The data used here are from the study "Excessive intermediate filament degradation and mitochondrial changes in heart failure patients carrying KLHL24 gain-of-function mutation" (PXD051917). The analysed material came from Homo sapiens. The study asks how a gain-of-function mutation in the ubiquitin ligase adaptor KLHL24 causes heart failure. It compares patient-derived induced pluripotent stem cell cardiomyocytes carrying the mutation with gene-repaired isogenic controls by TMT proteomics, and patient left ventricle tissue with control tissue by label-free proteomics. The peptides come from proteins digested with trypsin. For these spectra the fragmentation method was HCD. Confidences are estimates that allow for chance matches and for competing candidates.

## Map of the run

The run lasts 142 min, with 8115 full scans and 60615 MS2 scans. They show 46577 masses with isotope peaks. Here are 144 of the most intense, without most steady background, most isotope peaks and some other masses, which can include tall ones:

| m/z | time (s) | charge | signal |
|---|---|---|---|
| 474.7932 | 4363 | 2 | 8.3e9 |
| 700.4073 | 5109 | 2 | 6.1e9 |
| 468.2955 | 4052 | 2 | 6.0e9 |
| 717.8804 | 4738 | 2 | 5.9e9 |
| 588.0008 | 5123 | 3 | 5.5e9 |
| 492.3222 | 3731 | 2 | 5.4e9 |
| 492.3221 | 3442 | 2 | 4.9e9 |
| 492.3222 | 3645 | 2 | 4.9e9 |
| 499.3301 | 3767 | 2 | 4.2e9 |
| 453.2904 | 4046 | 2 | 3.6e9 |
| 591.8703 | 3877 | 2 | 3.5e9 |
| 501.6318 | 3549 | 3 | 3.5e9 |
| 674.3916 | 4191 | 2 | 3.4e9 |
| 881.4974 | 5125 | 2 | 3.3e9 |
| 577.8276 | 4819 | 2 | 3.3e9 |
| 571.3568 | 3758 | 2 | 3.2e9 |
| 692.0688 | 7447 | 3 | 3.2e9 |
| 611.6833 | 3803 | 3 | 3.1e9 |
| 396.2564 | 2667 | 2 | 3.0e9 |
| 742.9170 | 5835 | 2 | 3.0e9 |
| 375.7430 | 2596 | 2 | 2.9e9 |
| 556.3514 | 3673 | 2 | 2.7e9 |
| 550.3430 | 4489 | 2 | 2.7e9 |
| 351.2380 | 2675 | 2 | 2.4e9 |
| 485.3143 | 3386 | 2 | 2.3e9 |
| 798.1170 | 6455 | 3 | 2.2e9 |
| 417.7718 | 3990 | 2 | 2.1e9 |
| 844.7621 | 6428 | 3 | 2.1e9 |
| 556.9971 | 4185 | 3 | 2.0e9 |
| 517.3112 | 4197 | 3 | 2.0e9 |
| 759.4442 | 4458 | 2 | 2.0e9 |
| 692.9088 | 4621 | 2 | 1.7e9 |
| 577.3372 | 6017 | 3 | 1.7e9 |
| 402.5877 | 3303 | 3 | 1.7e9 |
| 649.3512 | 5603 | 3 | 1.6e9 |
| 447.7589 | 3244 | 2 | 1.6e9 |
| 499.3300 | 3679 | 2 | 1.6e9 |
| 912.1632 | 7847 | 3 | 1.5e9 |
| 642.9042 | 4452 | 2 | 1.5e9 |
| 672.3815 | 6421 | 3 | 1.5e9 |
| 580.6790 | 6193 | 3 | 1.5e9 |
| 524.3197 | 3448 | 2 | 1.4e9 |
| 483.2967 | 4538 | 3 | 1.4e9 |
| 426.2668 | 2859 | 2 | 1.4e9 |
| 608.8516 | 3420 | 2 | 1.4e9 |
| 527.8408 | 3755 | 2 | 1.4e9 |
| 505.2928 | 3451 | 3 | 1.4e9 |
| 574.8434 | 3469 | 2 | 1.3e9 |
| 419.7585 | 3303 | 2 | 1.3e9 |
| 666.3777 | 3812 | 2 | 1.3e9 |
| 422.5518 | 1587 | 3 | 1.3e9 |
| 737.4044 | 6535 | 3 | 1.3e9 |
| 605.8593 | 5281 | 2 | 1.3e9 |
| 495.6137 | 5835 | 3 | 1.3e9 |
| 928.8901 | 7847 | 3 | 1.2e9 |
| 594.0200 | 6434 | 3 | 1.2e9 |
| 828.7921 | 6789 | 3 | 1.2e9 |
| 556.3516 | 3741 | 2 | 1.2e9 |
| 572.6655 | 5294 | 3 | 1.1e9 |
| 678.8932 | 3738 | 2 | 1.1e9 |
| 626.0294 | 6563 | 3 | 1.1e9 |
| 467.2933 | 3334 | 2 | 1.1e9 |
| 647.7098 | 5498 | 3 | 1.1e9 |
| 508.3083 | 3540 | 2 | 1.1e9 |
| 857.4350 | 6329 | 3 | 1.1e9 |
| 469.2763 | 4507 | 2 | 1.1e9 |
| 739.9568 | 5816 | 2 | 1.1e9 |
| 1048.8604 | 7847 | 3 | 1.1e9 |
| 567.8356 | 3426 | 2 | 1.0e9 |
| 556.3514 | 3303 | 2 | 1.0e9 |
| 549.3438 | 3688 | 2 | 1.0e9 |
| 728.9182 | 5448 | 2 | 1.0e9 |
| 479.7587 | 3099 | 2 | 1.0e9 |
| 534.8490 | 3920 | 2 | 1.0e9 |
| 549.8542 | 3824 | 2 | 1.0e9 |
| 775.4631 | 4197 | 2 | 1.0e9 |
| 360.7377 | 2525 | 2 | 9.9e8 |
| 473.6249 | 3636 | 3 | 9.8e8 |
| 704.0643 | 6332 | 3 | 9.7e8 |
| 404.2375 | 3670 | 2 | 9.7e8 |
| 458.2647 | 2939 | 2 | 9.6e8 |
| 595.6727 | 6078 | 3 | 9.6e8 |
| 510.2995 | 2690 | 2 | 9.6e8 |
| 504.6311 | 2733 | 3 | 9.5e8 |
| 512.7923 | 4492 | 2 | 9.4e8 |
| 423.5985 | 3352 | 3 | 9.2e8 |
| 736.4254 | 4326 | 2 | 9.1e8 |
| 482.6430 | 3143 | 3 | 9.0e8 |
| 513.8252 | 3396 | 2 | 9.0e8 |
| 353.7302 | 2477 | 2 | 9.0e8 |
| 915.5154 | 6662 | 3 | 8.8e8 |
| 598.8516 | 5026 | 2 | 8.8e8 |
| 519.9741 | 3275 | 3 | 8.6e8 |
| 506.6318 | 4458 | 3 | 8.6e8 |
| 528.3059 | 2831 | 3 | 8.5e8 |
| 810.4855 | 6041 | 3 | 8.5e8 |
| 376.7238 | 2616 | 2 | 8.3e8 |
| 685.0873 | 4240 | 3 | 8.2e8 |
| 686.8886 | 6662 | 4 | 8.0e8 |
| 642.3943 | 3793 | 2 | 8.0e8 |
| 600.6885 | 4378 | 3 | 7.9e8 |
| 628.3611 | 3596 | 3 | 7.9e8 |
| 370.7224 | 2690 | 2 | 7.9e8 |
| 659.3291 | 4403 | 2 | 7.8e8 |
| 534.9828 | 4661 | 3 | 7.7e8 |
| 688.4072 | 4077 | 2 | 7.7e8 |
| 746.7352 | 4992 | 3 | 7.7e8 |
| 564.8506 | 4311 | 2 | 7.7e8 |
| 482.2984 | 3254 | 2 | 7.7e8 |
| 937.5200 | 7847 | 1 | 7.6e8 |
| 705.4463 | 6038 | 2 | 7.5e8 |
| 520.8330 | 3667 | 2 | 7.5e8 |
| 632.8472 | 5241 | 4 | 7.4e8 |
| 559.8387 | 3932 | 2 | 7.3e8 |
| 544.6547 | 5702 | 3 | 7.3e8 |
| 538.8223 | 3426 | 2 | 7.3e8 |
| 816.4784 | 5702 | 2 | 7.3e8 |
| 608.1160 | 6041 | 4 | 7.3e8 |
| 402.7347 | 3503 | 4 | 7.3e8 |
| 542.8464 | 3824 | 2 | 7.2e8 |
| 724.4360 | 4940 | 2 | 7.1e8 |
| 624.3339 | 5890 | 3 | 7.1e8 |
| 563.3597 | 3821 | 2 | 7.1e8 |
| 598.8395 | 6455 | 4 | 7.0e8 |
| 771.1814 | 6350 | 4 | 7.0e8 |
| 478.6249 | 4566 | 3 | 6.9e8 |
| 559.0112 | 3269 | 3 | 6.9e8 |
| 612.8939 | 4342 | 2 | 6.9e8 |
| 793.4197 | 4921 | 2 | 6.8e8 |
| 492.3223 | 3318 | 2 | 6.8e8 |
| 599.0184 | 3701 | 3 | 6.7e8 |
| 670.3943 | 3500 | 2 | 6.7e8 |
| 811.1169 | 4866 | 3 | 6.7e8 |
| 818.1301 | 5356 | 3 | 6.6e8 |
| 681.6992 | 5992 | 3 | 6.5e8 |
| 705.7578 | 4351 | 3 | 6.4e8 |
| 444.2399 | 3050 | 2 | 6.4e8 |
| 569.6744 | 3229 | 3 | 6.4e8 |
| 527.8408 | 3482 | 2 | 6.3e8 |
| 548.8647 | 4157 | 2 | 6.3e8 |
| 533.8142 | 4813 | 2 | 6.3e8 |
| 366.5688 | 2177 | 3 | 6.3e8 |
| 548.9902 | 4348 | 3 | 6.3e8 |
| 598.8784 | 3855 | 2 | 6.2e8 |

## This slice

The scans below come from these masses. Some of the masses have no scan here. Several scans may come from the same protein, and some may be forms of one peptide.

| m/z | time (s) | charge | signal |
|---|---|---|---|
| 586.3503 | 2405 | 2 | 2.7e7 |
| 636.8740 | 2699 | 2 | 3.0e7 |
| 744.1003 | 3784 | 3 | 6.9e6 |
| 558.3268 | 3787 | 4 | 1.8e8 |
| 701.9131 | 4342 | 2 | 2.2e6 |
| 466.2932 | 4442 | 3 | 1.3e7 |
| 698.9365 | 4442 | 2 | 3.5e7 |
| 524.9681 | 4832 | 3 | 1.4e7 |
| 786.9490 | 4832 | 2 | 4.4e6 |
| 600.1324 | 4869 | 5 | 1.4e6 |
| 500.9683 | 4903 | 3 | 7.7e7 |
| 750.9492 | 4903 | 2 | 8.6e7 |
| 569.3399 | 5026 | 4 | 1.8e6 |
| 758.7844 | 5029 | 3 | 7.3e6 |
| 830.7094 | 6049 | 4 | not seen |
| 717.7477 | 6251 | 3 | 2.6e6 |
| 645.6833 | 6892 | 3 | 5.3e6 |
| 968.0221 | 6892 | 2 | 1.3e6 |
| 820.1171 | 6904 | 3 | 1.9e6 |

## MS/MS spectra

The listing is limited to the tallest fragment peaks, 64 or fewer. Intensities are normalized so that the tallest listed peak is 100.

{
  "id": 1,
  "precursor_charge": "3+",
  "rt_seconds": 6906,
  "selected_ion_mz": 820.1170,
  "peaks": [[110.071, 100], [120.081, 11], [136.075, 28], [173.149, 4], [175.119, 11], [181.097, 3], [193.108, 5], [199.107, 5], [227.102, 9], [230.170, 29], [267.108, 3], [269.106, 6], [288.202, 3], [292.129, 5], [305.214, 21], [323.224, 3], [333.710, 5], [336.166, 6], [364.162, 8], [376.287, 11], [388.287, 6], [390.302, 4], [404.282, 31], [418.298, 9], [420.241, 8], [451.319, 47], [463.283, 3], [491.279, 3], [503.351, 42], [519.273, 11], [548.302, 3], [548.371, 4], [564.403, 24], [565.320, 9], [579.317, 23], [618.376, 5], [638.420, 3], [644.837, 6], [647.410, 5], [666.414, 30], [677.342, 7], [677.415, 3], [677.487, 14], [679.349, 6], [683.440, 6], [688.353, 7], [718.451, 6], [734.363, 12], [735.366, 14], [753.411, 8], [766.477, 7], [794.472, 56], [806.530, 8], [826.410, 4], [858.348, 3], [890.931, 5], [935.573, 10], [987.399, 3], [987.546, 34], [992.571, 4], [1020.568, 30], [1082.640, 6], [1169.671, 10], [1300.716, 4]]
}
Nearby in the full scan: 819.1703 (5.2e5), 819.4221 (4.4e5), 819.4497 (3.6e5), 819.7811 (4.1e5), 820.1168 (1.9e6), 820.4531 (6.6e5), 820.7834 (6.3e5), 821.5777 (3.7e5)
Best hit: (+304.21)-VVYQPEHMSFEELLK(+304.21) as its M+1 isotope, 99%
Marked peaks:
immonium H: 110.071
b4: 794.472
y1: 451.319
b2: 503.351
b1: 404.282
b6: 1020.568
b3: 666.414
immonium Y: 136.075
y2: 564.403
b7++: 579.317
cleaved tag: 305.214
y3: 677.487
immonium F: 120.081
a1: 376.287
y7: 1169.671
y5: 935.573
internal PE: 227.102
internal PEH: 364.162
y4: 806.530
b9++: 688.353
a4: 766.477
internal HM: 269.106
b8++: 644.837
b9-H2O++: 679.349
y6: 1082.640
internal PE-CO: 199.107
b12++: 890.931
internal YQ: 292.129
y8: 1300.716
b11++: 826.410
a6: 992.571
internal EH: 267.108
a3: 638.420

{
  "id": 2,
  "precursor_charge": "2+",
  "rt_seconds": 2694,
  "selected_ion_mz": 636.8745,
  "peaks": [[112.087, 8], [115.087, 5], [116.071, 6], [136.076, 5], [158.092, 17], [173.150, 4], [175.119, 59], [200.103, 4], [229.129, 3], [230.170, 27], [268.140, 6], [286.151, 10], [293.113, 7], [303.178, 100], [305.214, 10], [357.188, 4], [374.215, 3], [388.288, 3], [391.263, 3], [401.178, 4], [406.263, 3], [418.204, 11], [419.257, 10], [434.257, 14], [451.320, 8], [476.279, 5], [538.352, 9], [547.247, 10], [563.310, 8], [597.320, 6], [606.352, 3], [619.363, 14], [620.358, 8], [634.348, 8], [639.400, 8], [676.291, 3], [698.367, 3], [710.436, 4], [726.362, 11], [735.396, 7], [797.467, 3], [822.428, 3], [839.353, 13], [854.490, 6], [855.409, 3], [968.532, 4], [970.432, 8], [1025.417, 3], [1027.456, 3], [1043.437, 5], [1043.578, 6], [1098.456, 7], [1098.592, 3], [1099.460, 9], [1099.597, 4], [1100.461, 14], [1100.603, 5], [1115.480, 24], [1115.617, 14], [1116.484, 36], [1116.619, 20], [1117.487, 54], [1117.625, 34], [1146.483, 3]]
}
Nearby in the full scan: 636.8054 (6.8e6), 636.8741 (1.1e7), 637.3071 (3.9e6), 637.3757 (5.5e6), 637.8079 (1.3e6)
Best hit: (+304.21)-NGSATSK(+304.21), 90%
Marked peaks:
cleaved tag: 305.214
b1: 419.257
y2: 538.352
b3: 563.310
b4: 634.348
y3: 639.400
y1: 451.320
b5: 735.396
y6: 854.490
b2: 476.279
y4: 710.436
b6: 822.428
y5: 797.467
a4: 606.352
a1: 391.263
Likely co-fragmented peptide: (+304.21)-EYEEDGAR/2 at m/z 636.81, with y1 175.119, y3 303.178, y4 418.204, y5 547.247, b2 597.320, y6 676.291, b3 726.362, y7 839.353, b4 855.409, b5 970.432, b6 1027.456

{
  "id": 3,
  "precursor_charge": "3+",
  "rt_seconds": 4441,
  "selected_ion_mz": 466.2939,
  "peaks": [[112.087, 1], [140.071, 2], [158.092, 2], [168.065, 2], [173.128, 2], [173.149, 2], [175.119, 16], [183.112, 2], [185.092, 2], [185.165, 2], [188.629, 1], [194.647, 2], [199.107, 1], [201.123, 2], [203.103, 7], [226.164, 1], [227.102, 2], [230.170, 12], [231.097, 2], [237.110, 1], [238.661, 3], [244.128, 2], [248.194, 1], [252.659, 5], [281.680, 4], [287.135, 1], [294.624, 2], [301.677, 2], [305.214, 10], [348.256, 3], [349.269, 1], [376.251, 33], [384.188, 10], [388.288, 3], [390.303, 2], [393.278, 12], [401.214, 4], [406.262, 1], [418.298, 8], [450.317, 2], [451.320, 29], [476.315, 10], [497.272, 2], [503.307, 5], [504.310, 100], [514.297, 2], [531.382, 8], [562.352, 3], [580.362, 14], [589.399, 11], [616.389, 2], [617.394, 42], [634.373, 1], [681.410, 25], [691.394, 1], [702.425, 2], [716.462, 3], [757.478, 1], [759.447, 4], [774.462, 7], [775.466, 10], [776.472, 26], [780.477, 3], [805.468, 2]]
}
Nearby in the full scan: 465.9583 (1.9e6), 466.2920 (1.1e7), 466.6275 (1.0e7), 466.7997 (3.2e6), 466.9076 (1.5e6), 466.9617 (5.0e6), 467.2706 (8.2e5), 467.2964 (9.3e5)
Best hit: (+304.21)-AQIVTEK(+304.21), 99%
Marked peaks:
b2: 504.310
b3: 617.394
b1: 376.251
y1: 451.320
y3: 681.410
y2: 580.362
a3: 589.399
a2: 476.315
cleaved tag: 305.214
internal TE-CO: 203.103
y2-H2O++: 281.680
y2-H2O: 562.352
a1: 348.256
y4: 780.477
b4: 716.462
internal VT: 201.123
internal TE: 231.097
internal VT-H2O: 183.112
internal VT-CO: 173.128
y1++: 226.164

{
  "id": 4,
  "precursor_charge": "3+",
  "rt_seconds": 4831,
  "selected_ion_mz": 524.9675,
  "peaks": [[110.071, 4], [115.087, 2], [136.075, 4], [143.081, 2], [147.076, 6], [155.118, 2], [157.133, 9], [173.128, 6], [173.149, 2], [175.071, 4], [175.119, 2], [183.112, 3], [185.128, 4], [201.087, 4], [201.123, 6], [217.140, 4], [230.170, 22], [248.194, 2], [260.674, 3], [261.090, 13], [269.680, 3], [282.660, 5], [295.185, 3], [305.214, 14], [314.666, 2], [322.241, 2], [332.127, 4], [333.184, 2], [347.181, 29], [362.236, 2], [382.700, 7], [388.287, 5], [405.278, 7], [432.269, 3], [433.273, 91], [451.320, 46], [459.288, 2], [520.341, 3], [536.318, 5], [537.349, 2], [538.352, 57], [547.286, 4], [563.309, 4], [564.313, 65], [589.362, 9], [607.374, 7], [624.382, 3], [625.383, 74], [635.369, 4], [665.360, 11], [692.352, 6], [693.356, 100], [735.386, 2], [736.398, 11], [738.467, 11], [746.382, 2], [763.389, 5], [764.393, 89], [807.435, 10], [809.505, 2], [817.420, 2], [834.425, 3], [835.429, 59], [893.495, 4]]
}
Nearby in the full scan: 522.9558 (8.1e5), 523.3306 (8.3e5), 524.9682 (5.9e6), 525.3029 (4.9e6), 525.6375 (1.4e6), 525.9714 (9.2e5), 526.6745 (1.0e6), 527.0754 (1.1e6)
Best hit: (+304.21)-QMEAALSSK(+304.21), 99%
Marked peaks:
b3: 693.356
b1: 433.273
b4: 764.393
y3: 625.383
b2: 564.313
b5: 835.429
y2: 538.352
y1: 451.320
cleaved tag: 305.214
internal ME: 261.090
a3: 665.360
y4: 738.467
a4: 736.398
a5: 807.435
internal AL-CO: 157.133
y3-H2O: 607.374
a1: 405.278
internal SS-CO: 147.076
internal LS: 201.123
internal LS-CO: 173.128
a2: 536.318
internal MEA: 332.127
b2-NH3: 547.286
internal SS: 175.071
internal EA: 201.087
internal AL: 185.128
y2++: 269.680
internal LS-H2O: 183.112
y2-H2O++: 260.674
y2-H2O: 520.341
b5-H2O: 817.420
internal AA-CO: 115.087
b4-H2O: 746.382
internal AA: 143.081
y5: 809.505

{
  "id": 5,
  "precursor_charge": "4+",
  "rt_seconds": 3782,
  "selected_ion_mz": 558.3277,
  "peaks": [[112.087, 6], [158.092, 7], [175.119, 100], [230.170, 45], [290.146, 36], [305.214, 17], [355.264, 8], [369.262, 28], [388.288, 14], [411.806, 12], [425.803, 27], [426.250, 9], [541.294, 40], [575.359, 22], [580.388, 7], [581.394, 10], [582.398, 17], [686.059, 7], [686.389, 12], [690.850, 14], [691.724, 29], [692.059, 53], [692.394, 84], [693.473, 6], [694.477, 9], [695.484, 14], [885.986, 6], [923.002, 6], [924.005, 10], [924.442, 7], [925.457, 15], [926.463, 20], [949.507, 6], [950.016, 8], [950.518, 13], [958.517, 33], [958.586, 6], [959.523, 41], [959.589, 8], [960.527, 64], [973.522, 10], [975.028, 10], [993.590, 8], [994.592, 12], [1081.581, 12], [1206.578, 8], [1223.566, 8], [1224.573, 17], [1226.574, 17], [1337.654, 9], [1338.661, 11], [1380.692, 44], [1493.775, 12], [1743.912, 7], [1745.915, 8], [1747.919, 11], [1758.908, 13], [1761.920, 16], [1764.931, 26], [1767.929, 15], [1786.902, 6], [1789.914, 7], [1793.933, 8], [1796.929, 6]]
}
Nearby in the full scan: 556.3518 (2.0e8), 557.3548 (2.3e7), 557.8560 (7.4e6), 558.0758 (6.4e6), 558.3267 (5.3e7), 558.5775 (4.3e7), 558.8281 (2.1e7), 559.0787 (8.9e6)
Best hit: (+304.21)-K(+304.21)LPSDTEK(+304.21)EDR, 99%
Marked peaks:
y1: 175.119
y9: 1380.692
y6++: 541.294
y2: 290.146
b1++: 369.262
b2++: 425.803
b5++: 575.359
cleaved tag: 305.214
y9++: 690.850
y10: 1493.775
y6: 1081.581
b10+++ isotope: 686.389
y4++: 426.250
y1-NH3: 158.092
b10+++: 686.059
immonium R-NH3: 112.087

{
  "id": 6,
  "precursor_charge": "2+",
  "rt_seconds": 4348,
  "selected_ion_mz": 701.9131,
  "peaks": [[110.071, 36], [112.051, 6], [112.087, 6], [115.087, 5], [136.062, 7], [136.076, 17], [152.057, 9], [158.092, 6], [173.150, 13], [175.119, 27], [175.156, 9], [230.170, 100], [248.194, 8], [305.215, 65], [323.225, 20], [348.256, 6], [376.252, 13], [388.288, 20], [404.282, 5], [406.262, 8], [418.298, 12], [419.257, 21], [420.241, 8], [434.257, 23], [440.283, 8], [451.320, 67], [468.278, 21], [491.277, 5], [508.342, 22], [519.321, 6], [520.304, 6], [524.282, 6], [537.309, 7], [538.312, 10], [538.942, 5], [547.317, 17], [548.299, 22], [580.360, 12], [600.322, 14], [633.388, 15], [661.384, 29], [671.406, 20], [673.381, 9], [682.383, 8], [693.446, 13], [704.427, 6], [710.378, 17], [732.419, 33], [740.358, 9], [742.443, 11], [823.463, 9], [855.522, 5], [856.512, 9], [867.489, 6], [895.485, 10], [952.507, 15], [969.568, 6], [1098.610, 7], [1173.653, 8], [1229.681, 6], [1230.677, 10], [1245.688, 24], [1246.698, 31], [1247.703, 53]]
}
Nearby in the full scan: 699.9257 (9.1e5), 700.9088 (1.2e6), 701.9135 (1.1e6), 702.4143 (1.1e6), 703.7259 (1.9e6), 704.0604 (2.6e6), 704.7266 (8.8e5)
Best hit: (+304.21)-ENLAYGK(+304.21), 99%
Marked peaks:
y1: 451.320
cleaved tag: 305.215
b4: 732.419
b3: 661.384
b1: 434.257
b2: 548.299
y2: 508.342
y3: 671.406
immonium Y: 136.076
a3: 633.388
b6: 952.507
y4: 742.443
b5: 895.485
a1: 406.262
a2: 520.304
a4: 704.427
y6: 969.568
a5: 867.489
y5: 855.522

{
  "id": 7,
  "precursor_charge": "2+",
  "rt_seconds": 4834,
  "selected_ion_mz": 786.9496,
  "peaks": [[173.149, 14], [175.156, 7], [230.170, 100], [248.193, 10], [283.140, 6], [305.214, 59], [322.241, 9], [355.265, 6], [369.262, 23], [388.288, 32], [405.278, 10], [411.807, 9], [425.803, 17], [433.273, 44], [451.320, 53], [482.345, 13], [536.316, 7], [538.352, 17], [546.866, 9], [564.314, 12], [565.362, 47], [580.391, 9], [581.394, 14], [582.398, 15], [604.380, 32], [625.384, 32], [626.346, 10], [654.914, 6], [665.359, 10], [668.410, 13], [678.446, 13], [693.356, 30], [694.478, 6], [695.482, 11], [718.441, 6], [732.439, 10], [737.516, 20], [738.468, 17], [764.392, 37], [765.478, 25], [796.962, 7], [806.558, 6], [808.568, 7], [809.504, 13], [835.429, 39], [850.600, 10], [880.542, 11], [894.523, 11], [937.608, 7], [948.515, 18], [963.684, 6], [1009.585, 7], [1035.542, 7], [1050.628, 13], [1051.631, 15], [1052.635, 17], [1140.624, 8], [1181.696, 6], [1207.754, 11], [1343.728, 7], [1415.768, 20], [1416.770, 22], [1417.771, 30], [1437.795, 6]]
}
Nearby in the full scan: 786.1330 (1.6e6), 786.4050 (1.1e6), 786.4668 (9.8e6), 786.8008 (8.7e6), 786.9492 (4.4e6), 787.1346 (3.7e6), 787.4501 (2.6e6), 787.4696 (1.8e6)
The same neutral mass as scan 4, in a different charge state and at about the same time. Recurring here: scan 4's b3, b4, b5, y1, y2, y3, y4 and y5.
Best hit: (+304.21)-QMEAALSSK(+304.21), 99%
Marked peaks:
cleaved tag: 305.214
y1: 451.320
b1: 433.273
b5: 835.429
b4: 764.392
y3: 625.384
b3: 693.356
b6: 948.515
y2: 538.352
y4: 738.468
y5: 809.504
b2: 564.314
y6: 880.542
a1: 405.278
a3: 665.359
y8: 1140.624
y7: 1009.585
b7: 1035.542
a2: 536.316
Likely co-fragmented peptide: (+304.21)-K(+304.21)IIEDQQESLNK(+304.21)/3 at m/z 786.47, with y2 565.362, y3 678.446, y4 765.478, b2 850.600, y5 894.523, b3 963.684, b5 1207.754

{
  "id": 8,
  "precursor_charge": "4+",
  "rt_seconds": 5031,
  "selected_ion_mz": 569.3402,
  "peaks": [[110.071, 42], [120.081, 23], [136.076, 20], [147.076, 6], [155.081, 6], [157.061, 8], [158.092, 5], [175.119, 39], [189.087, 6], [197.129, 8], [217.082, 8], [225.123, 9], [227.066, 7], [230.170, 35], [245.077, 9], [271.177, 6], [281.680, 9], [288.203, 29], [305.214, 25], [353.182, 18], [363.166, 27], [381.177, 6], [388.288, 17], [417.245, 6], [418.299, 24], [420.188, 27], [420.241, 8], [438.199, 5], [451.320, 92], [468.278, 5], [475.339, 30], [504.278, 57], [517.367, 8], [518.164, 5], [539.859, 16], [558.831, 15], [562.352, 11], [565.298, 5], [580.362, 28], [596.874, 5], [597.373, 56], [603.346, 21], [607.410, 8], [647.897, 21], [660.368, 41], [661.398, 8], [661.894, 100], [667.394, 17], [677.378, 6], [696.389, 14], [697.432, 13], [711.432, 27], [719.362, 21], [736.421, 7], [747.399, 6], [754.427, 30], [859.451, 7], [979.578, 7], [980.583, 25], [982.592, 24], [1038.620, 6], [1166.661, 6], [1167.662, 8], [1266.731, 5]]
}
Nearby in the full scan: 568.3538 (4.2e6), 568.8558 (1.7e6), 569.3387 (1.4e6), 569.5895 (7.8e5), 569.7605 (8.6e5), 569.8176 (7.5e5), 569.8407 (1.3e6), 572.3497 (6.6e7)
Best hit: (+304.21)-LVK(+304.21)EDEVVSSEK(+304.21), 99%
Marked peaks:
b6++: 661.894
y1: 451.320
b5++: 597.373
b3++: 475.339
y4: 754.427
y2: 580.362
b7++: 711.432
cleaved tag: 305.214
b1: 418.299
y3: 667.394
b4++: 539.859
y2-H2O: 562.352
y2-H2O++: 281.680
b2: 517.367
y4-H2O: 736.421
internal K(+304.21)ED: 677.378

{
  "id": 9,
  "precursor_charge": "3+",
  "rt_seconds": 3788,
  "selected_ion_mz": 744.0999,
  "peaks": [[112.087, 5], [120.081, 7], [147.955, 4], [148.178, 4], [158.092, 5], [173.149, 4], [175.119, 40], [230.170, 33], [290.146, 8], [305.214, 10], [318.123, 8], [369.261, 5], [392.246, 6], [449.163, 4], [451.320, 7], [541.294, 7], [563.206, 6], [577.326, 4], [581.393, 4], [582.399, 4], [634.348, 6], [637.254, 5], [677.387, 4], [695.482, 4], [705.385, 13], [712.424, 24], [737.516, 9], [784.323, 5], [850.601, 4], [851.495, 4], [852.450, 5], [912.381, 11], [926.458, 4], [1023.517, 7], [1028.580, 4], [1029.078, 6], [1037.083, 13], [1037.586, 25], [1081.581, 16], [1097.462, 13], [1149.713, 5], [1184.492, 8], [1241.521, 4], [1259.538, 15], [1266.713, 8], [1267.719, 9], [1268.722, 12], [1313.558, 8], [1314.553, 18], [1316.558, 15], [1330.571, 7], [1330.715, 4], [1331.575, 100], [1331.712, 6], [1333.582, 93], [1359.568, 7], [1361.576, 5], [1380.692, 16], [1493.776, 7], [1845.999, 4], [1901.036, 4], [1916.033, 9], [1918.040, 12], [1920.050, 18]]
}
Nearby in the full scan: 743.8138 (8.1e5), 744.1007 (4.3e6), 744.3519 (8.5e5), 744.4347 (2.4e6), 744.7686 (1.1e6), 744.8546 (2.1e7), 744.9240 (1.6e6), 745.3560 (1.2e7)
Same neutral mass as scan 5, in a different charge state and at about the same time. The peaks in common include scan 5's b1++, y1, y2, y6, y6++, y9 and y10.
Best hit: (+304.21)-K(+304.21)LPSDTEK(+304.21)EDR, 99%
Marked peaks:
y1: 175.119
y9: 1380.692
y6: 1081.581
cleaved tag: 305.214
b1: 737.516
y2: 290.146
y6++: 541.294
y10: 1493.776
y1-NH3: 158.092
immonium R-NH3: 112.087
b1++: 369.261
b5: 1149.713
b2: 850.601
y4: 851.495

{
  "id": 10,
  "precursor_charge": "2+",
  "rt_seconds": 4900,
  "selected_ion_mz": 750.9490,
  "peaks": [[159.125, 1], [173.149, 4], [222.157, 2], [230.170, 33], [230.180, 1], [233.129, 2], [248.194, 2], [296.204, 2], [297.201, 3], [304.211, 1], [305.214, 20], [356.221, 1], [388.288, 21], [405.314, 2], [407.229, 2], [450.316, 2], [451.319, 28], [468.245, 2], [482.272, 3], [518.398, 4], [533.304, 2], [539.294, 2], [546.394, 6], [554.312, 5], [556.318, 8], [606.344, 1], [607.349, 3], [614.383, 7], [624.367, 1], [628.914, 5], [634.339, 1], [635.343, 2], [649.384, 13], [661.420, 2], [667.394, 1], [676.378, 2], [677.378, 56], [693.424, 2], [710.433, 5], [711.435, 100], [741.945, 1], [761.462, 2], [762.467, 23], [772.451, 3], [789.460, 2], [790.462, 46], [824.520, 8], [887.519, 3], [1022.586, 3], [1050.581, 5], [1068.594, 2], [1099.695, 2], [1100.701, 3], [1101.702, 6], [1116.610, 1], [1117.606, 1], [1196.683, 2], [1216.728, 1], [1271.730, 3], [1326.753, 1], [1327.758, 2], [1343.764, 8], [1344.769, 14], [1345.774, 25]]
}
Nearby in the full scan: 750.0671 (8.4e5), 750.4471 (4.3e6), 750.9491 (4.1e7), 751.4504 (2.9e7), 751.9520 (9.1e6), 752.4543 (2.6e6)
Best hit: (+42.01)-SDK(+304.21)LPYK(+304.21), 99%
Marked peaks:
y3: 711.435
b3: 677.378
b4: 790.462
y1: 451.319
a4: 762.467
cleaved tag: 305.214
a3: 649.384
y4: 824.520
y2: 614.383
internal K(+304.21)L: 546.394
y5++: 628.914
b6: 1050.581
internal K(+304.21)L-CO: 518.398
b5: 887.519
a6: 1022.586
b4-H2O: 772.451
y3-H2O: 693.424
internal DK(+304.21)L: 661.420
precursor-H2O++: 741.945

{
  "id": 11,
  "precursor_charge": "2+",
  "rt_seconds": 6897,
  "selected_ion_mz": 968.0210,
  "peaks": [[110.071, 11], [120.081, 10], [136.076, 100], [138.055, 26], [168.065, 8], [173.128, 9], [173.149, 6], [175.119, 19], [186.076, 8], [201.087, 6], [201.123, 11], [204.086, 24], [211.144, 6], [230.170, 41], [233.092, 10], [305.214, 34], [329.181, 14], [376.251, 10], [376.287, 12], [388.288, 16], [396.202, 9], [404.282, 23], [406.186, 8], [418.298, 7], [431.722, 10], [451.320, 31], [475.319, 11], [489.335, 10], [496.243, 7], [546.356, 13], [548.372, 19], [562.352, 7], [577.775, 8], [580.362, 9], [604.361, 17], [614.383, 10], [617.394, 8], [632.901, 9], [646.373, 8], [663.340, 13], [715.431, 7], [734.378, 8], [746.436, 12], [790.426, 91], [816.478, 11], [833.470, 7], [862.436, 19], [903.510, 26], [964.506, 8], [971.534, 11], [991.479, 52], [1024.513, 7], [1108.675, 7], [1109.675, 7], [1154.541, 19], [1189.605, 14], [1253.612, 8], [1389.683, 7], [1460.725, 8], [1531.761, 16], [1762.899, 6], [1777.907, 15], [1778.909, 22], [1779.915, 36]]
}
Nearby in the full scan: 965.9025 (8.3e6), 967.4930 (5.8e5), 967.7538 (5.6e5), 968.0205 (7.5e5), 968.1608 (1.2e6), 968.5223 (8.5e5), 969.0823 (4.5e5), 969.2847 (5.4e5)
Best hit: (+304.21)-VAAAESMPLLLEC(+57.02)AR, 99%
Marked peaks:
cleaved tag: 305.214
b1: 404.282
y1: 175.119
y14: 1531.761
y10: 1189.605
b3: 546.356
a1: 376.287
b5: 746.436
b2: 475.319
y8: 971.534
b4: 617.394
y13: 1460.725
b7: 964.506
y3: 406.186
y12: 1389.683
b6: 833.470

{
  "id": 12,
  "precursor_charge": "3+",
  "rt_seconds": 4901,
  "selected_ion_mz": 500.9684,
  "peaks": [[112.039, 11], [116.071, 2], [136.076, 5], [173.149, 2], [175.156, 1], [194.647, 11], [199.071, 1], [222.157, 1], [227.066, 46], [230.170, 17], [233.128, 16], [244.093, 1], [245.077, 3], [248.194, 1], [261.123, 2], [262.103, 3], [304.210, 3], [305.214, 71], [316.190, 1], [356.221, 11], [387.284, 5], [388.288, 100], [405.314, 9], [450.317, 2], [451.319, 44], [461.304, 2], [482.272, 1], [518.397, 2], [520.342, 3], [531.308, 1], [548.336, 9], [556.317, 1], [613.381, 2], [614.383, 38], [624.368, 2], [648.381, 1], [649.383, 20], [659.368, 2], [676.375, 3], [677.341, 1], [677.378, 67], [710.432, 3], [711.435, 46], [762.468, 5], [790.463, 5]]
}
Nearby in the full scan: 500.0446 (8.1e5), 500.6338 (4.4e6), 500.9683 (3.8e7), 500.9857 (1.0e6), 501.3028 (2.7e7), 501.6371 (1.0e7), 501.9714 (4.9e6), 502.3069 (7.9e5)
The same neutral mass as scan 10, at another charge and at about the same time. Recurring here: scan 10's b3, b4, y1, y2 and y3.
Best hit: (+42.01)-SDK(+304.21)LPYK(+304.21), 99%
Marked peaks:
cleaved tag: 305.214
b3: 677.378
b2-H2O: 227.066
y3: 711.435
y1: 451.319
y2: 614.383
a3: 649.383
internal PY-CO: 233.128
y3++: 356.221
internal DK(+304.21): 548.336
a4: 762.468
immonium Y: 136.076
b4: 790.463
b2: 245.077
internal DK(+304.21)-CO: 520.342
b3-H2O: 659.368
internal PY: 261.123

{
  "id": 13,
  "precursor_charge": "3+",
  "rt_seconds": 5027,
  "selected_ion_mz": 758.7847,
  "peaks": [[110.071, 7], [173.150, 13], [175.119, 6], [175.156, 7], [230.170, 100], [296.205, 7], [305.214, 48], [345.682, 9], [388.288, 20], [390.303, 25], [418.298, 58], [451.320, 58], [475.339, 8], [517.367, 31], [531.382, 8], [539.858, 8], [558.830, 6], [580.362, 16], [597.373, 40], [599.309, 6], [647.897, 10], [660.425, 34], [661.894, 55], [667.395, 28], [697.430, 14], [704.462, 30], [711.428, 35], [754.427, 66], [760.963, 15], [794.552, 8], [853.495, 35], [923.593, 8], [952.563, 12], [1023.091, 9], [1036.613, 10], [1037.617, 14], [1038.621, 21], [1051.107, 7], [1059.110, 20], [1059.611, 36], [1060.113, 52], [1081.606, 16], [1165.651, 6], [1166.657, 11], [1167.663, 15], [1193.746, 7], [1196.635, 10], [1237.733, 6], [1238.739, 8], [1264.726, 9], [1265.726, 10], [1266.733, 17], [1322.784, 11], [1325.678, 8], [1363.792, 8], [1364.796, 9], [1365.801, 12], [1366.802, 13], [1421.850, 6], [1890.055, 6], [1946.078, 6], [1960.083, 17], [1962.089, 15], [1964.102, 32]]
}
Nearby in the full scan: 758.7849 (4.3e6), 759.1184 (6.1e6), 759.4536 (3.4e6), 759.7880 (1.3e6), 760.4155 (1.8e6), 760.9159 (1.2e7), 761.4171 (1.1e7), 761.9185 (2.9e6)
Same neutral mass as scan 8, at another charge and at about the same time. Recurring here: scan 8's b4++, b5++, b6++, b7++, y1, y2, y3 and y4.
Best hit: (+304.21)-LVK(+304.21)EDEVVSSEK(+304.21), 99%
Marked peaks:
y4: 754.427
b1: 418.298
y1: 451.320
b6++: 661.894
cleaved tag: 305.214
b5++: 597.373
b7++: 711.428
y5: 853.495
b2: 517.367
y3: 667.395
a1: 390.303
y7: 1081.606
y2: 580.362
b8++: 760.963
y6: 952.563
b6: 1322.784
y8: 1196.635
b4++: 539.858
y9: 1325.678
b3++: 475.339
b5: 1193.746
b7: 1421.850

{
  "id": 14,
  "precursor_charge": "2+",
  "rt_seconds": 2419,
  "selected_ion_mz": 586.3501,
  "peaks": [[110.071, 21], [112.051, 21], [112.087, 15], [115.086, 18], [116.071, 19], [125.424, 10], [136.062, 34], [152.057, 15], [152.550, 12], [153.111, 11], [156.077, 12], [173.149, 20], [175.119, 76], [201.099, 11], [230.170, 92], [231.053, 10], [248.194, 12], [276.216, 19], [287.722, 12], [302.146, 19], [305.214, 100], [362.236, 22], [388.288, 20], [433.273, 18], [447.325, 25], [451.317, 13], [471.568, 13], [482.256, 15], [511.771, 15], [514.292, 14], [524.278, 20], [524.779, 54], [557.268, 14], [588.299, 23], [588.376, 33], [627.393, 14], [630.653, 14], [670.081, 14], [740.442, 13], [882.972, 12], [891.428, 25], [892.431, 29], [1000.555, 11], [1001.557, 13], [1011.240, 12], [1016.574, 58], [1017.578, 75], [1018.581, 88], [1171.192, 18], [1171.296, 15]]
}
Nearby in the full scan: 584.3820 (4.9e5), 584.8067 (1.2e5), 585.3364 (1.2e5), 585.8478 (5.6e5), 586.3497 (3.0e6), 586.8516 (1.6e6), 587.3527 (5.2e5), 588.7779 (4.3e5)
Best hit: none found

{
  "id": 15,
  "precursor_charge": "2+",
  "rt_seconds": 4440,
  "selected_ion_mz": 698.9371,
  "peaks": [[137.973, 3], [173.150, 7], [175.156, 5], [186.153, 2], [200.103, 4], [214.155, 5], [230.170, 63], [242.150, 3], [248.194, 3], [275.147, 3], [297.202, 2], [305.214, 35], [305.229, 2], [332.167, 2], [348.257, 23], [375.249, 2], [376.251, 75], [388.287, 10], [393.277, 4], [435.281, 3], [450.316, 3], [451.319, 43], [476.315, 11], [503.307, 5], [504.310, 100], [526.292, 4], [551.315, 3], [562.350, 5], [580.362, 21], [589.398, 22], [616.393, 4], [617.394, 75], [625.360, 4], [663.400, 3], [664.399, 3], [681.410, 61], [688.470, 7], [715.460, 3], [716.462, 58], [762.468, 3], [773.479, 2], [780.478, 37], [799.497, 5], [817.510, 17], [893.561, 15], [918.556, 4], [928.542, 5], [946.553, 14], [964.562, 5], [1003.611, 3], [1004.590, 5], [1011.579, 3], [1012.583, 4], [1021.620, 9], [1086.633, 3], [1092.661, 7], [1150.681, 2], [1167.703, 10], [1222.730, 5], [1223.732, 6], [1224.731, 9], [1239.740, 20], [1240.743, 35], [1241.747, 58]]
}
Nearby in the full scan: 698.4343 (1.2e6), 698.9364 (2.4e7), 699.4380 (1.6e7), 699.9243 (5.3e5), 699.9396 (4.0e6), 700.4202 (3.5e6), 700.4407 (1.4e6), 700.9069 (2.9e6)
Same neutral mass as scan 3, in a different charge state and at about the same time. The peaks in common include scan 3's b1, b2, b3, b4, y1, y2, y3 and y4.
Best hit: (+304.21)-AQIVTEK(+304.21), 99%
Marked peaks:
b2: 504.310
b3: 617.394
b1: 376.251
y3: 681.410
b4: 716.462
y1: 451.319
y4: 780.478
cleaved tag: 305.214
a1: 348.257
a3: 589.398
y2: 580.362
b5: 817.510
y5: 893.561
b6: 946.553
a2: 476.315
y6: 1021.620
a4: 688.470
internal QI-CO: 214.155
y6-NH3: 1004.590
b5-H2O: 799.497
b6-H2O: 928.542
y2-H2O: 562.350
a6: 918.556
internal QI: 242.150
y4-H2O: 762.468
y6-H2O: 1003.611
y3-H2O: 663.400

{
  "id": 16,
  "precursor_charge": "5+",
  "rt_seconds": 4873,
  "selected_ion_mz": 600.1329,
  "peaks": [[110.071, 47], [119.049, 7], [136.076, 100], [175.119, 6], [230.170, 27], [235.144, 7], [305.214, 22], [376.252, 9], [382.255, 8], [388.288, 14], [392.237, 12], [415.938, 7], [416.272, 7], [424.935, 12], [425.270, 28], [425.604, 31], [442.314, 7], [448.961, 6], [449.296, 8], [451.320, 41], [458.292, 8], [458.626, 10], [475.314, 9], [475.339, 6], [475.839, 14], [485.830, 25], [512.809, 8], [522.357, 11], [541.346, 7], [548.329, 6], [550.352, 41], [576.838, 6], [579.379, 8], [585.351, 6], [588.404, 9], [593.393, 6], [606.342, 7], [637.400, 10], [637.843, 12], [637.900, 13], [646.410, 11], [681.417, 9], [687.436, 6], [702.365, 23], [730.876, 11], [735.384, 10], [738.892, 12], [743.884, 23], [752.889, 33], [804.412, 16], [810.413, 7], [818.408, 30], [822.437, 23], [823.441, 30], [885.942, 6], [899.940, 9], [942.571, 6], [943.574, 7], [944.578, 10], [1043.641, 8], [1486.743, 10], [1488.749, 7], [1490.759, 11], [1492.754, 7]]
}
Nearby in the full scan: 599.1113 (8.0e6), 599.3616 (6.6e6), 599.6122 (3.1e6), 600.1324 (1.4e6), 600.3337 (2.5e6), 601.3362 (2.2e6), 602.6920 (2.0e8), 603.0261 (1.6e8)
Best hit: (+304.21)-AVIHYRDDETMYVESK(+304.21)K(+304.21), 99%
Marked peaks:
immonium Y: 136.076
immonium H: 110.071
y1: 451.320
y4++: 550.352
b10++: 752.889
b11++: 818.408
y3++: 485.830
b10-H2O++: 743.884
b9++: 702.365
cleaved tag: 305.214
b8++: 637.843
b3: 588.404
y6++: 681.417
b1: 376.252
b12++: 899.940
y4-H2O++: 541.346
y2++: 442.314

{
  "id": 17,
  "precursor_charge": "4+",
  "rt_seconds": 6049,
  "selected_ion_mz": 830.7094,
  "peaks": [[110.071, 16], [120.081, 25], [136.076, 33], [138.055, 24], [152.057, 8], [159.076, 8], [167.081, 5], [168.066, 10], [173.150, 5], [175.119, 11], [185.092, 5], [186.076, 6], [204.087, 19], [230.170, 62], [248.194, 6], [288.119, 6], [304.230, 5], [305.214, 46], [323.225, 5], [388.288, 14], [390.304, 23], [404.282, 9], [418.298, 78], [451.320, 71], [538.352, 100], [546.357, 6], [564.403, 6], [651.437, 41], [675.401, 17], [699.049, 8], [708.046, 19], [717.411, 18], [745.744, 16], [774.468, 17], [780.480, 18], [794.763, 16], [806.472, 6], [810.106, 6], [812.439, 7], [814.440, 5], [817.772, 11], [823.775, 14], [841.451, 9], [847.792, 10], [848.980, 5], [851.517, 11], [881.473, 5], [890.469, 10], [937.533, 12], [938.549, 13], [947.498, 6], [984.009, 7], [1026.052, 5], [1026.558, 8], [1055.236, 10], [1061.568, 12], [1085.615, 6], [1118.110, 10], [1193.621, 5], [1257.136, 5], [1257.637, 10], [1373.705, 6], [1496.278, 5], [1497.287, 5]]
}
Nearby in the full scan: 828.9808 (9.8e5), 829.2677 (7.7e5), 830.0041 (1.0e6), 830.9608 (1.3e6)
Best hit: (+304.21)-LPSDTEK(+304.21)EDRSPSAIFSAELSK(+304.21), 99%
Marked peaks:
y2: 538.352
b1: 418.298
y1: 451.320
cleaved tag: 305.214
y3: 651.437
immonium F: 120.081
a1: 390.304
b14+++: 708.046
y4: 780.480
b4: 717.411
b15+++: 745.744
b16+++: 794.763
b17+++: 823.775
y6: 938.549
b14++: 1061.568
y5: 851.517
b19+++: 890.469
b15++: 1118.110
b13++ isotope: 1026.558
internal SA: 159.076
b9++: 812.439
internal SAE: 288.119
y7: 1085.615
b6: 947.498
y13++: 848.980
internal PS-H2O: 167.081
internal PS: 185.092
b13++: 1026.052

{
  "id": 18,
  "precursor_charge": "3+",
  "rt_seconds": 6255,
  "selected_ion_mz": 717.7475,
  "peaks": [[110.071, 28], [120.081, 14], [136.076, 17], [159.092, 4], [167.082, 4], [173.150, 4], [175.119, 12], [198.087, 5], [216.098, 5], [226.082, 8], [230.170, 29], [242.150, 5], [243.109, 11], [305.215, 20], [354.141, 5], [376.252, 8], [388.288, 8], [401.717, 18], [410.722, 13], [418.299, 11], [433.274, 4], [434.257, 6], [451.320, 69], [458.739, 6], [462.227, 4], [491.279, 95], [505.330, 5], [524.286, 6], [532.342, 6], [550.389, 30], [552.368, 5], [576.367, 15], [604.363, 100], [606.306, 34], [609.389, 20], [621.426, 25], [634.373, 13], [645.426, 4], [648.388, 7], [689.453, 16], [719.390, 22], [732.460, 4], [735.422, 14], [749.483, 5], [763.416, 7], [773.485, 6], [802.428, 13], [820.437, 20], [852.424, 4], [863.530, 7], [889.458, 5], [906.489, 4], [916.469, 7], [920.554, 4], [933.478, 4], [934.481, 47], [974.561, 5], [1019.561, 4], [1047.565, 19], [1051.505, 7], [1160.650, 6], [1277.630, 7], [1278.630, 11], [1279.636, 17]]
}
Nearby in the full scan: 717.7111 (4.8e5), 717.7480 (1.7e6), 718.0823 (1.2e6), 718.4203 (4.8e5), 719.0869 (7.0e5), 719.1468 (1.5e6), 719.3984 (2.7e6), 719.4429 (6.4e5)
Best hit: (+304.21)-EGDLTNLLQNQAVK(+304.21), 99%
Marked peaks:
b2: 491.279
y1: 451.320
b6: 934.481
b3: 606.306
y2: 550.389
y3: 621.426
b4: 719.390
b5: 820.437
cleaved tag: 305.215
b7: 1047.565
b5-H2O: 802.428
internal QN: 243.109
y5: 863.530
b6-H2O: 916.469
b1: 434.257
b8: 1160.650
internal LQ: 242.150
internal TN-H2O: 198.087
internal TN: 216.098
y4: 749.483
y6-NH3: 974.561
y4-NH3: 732.460
a6: 906.489

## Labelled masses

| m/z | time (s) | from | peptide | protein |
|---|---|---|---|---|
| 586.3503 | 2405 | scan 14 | unassigned | - |
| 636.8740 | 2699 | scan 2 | (+304.21)-NGSATSK(+304.21) | RTN4 |
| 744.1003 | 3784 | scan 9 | (+304.21)-K(+304.21)LPSDTEK(+304.21)EDR | RTN4 |
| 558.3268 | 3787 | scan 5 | (+304.21)-K(+304.21)LPSDTEK(+304.21)EDR | RTN4 |
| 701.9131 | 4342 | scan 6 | (+304.21)-ENLAYGK(+304.21) | FANCI |
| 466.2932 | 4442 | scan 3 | (+304.21)-AQIVTEK(+304.21) | RTN4 |
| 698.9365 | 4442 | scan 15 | (+304.21)-AQIVTEK(+304.21) | RTN4 |
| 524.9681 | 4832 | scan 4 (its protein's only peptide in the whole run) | (+304.21)-QMEAALSSK(+304.21) | MSRA (rests on one peptide) |
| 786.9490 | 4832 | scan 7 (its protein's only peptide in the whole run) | (+304.21)-QMEAALSSK(+304.21) | MSRA (rests on one peptide) |
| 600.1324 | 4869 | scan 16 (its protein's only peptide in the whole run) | (+304.21)-AVIHYRDDETMYVESK(+304.21)K(+304.21) | ARPC2 (rests on one peptide) |
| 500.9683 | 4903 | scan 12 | (+42.01)-SDK(+304.21)LPYK(+304.21) | AHCY |
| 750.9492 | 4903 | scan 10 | (+42.01)-SDK(+304.21)LPYK(+304.21) | AHCY |
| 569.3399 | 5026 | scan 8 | (+304.21)-LVK(+304.21)EDEVVSSEK(+304.21) | RTN4 |
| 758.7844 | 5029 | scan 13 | (+304.21)-LVK(+304.21)EDEVVSSEK(+304.21) | RTN4 |
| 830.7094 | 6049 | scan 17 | (+304.21)-LPSDTEK(+304.21)EDRSPSAIFSAELSK(+304.21) | RTN4 |
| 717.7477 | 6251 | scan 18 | (+304.21)-EGDLTNLLQNQAVK(+304.21) | FANCI |
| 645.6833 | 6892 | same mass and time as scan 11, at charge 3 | (+304.21)-VAAAESMPLLLEC(+57.02)AR | IPO5 |
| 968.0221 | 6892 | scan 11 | (+304.21)-VAAAESMPLLLEC(+57.02)AR | IPO5 |
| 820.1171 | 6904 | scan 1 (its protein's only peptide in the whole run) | (+304.21)-VVYQPEHMSFEELLK(+304.21) as its M+1 isotope | MSRA (rests on one peptide) |

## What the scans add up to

- Scans 1, 4 and 7: 2 peptides of Mitochondrial peptide methionine sulfoxide reductase (MSRA, Q9UJ68). These scans cover residues 121-135 and 168-176 of its 235 residues.
- Scans 2, 3, 5, 8, 9, 13, 15 and 17: 5 peptides of Reticulon-4 (RTN4, Q9NQC3). These scans cover residues 353-364, 502-508, 941-947 and 980-1002 of its 1192 residues.
- Scans 6 and 18: 2 peptides of Fanconi anemia group I protein (FANCI, Q9NVI1). These scans cover residues 26-39 and 142-148 of its 1328 residues.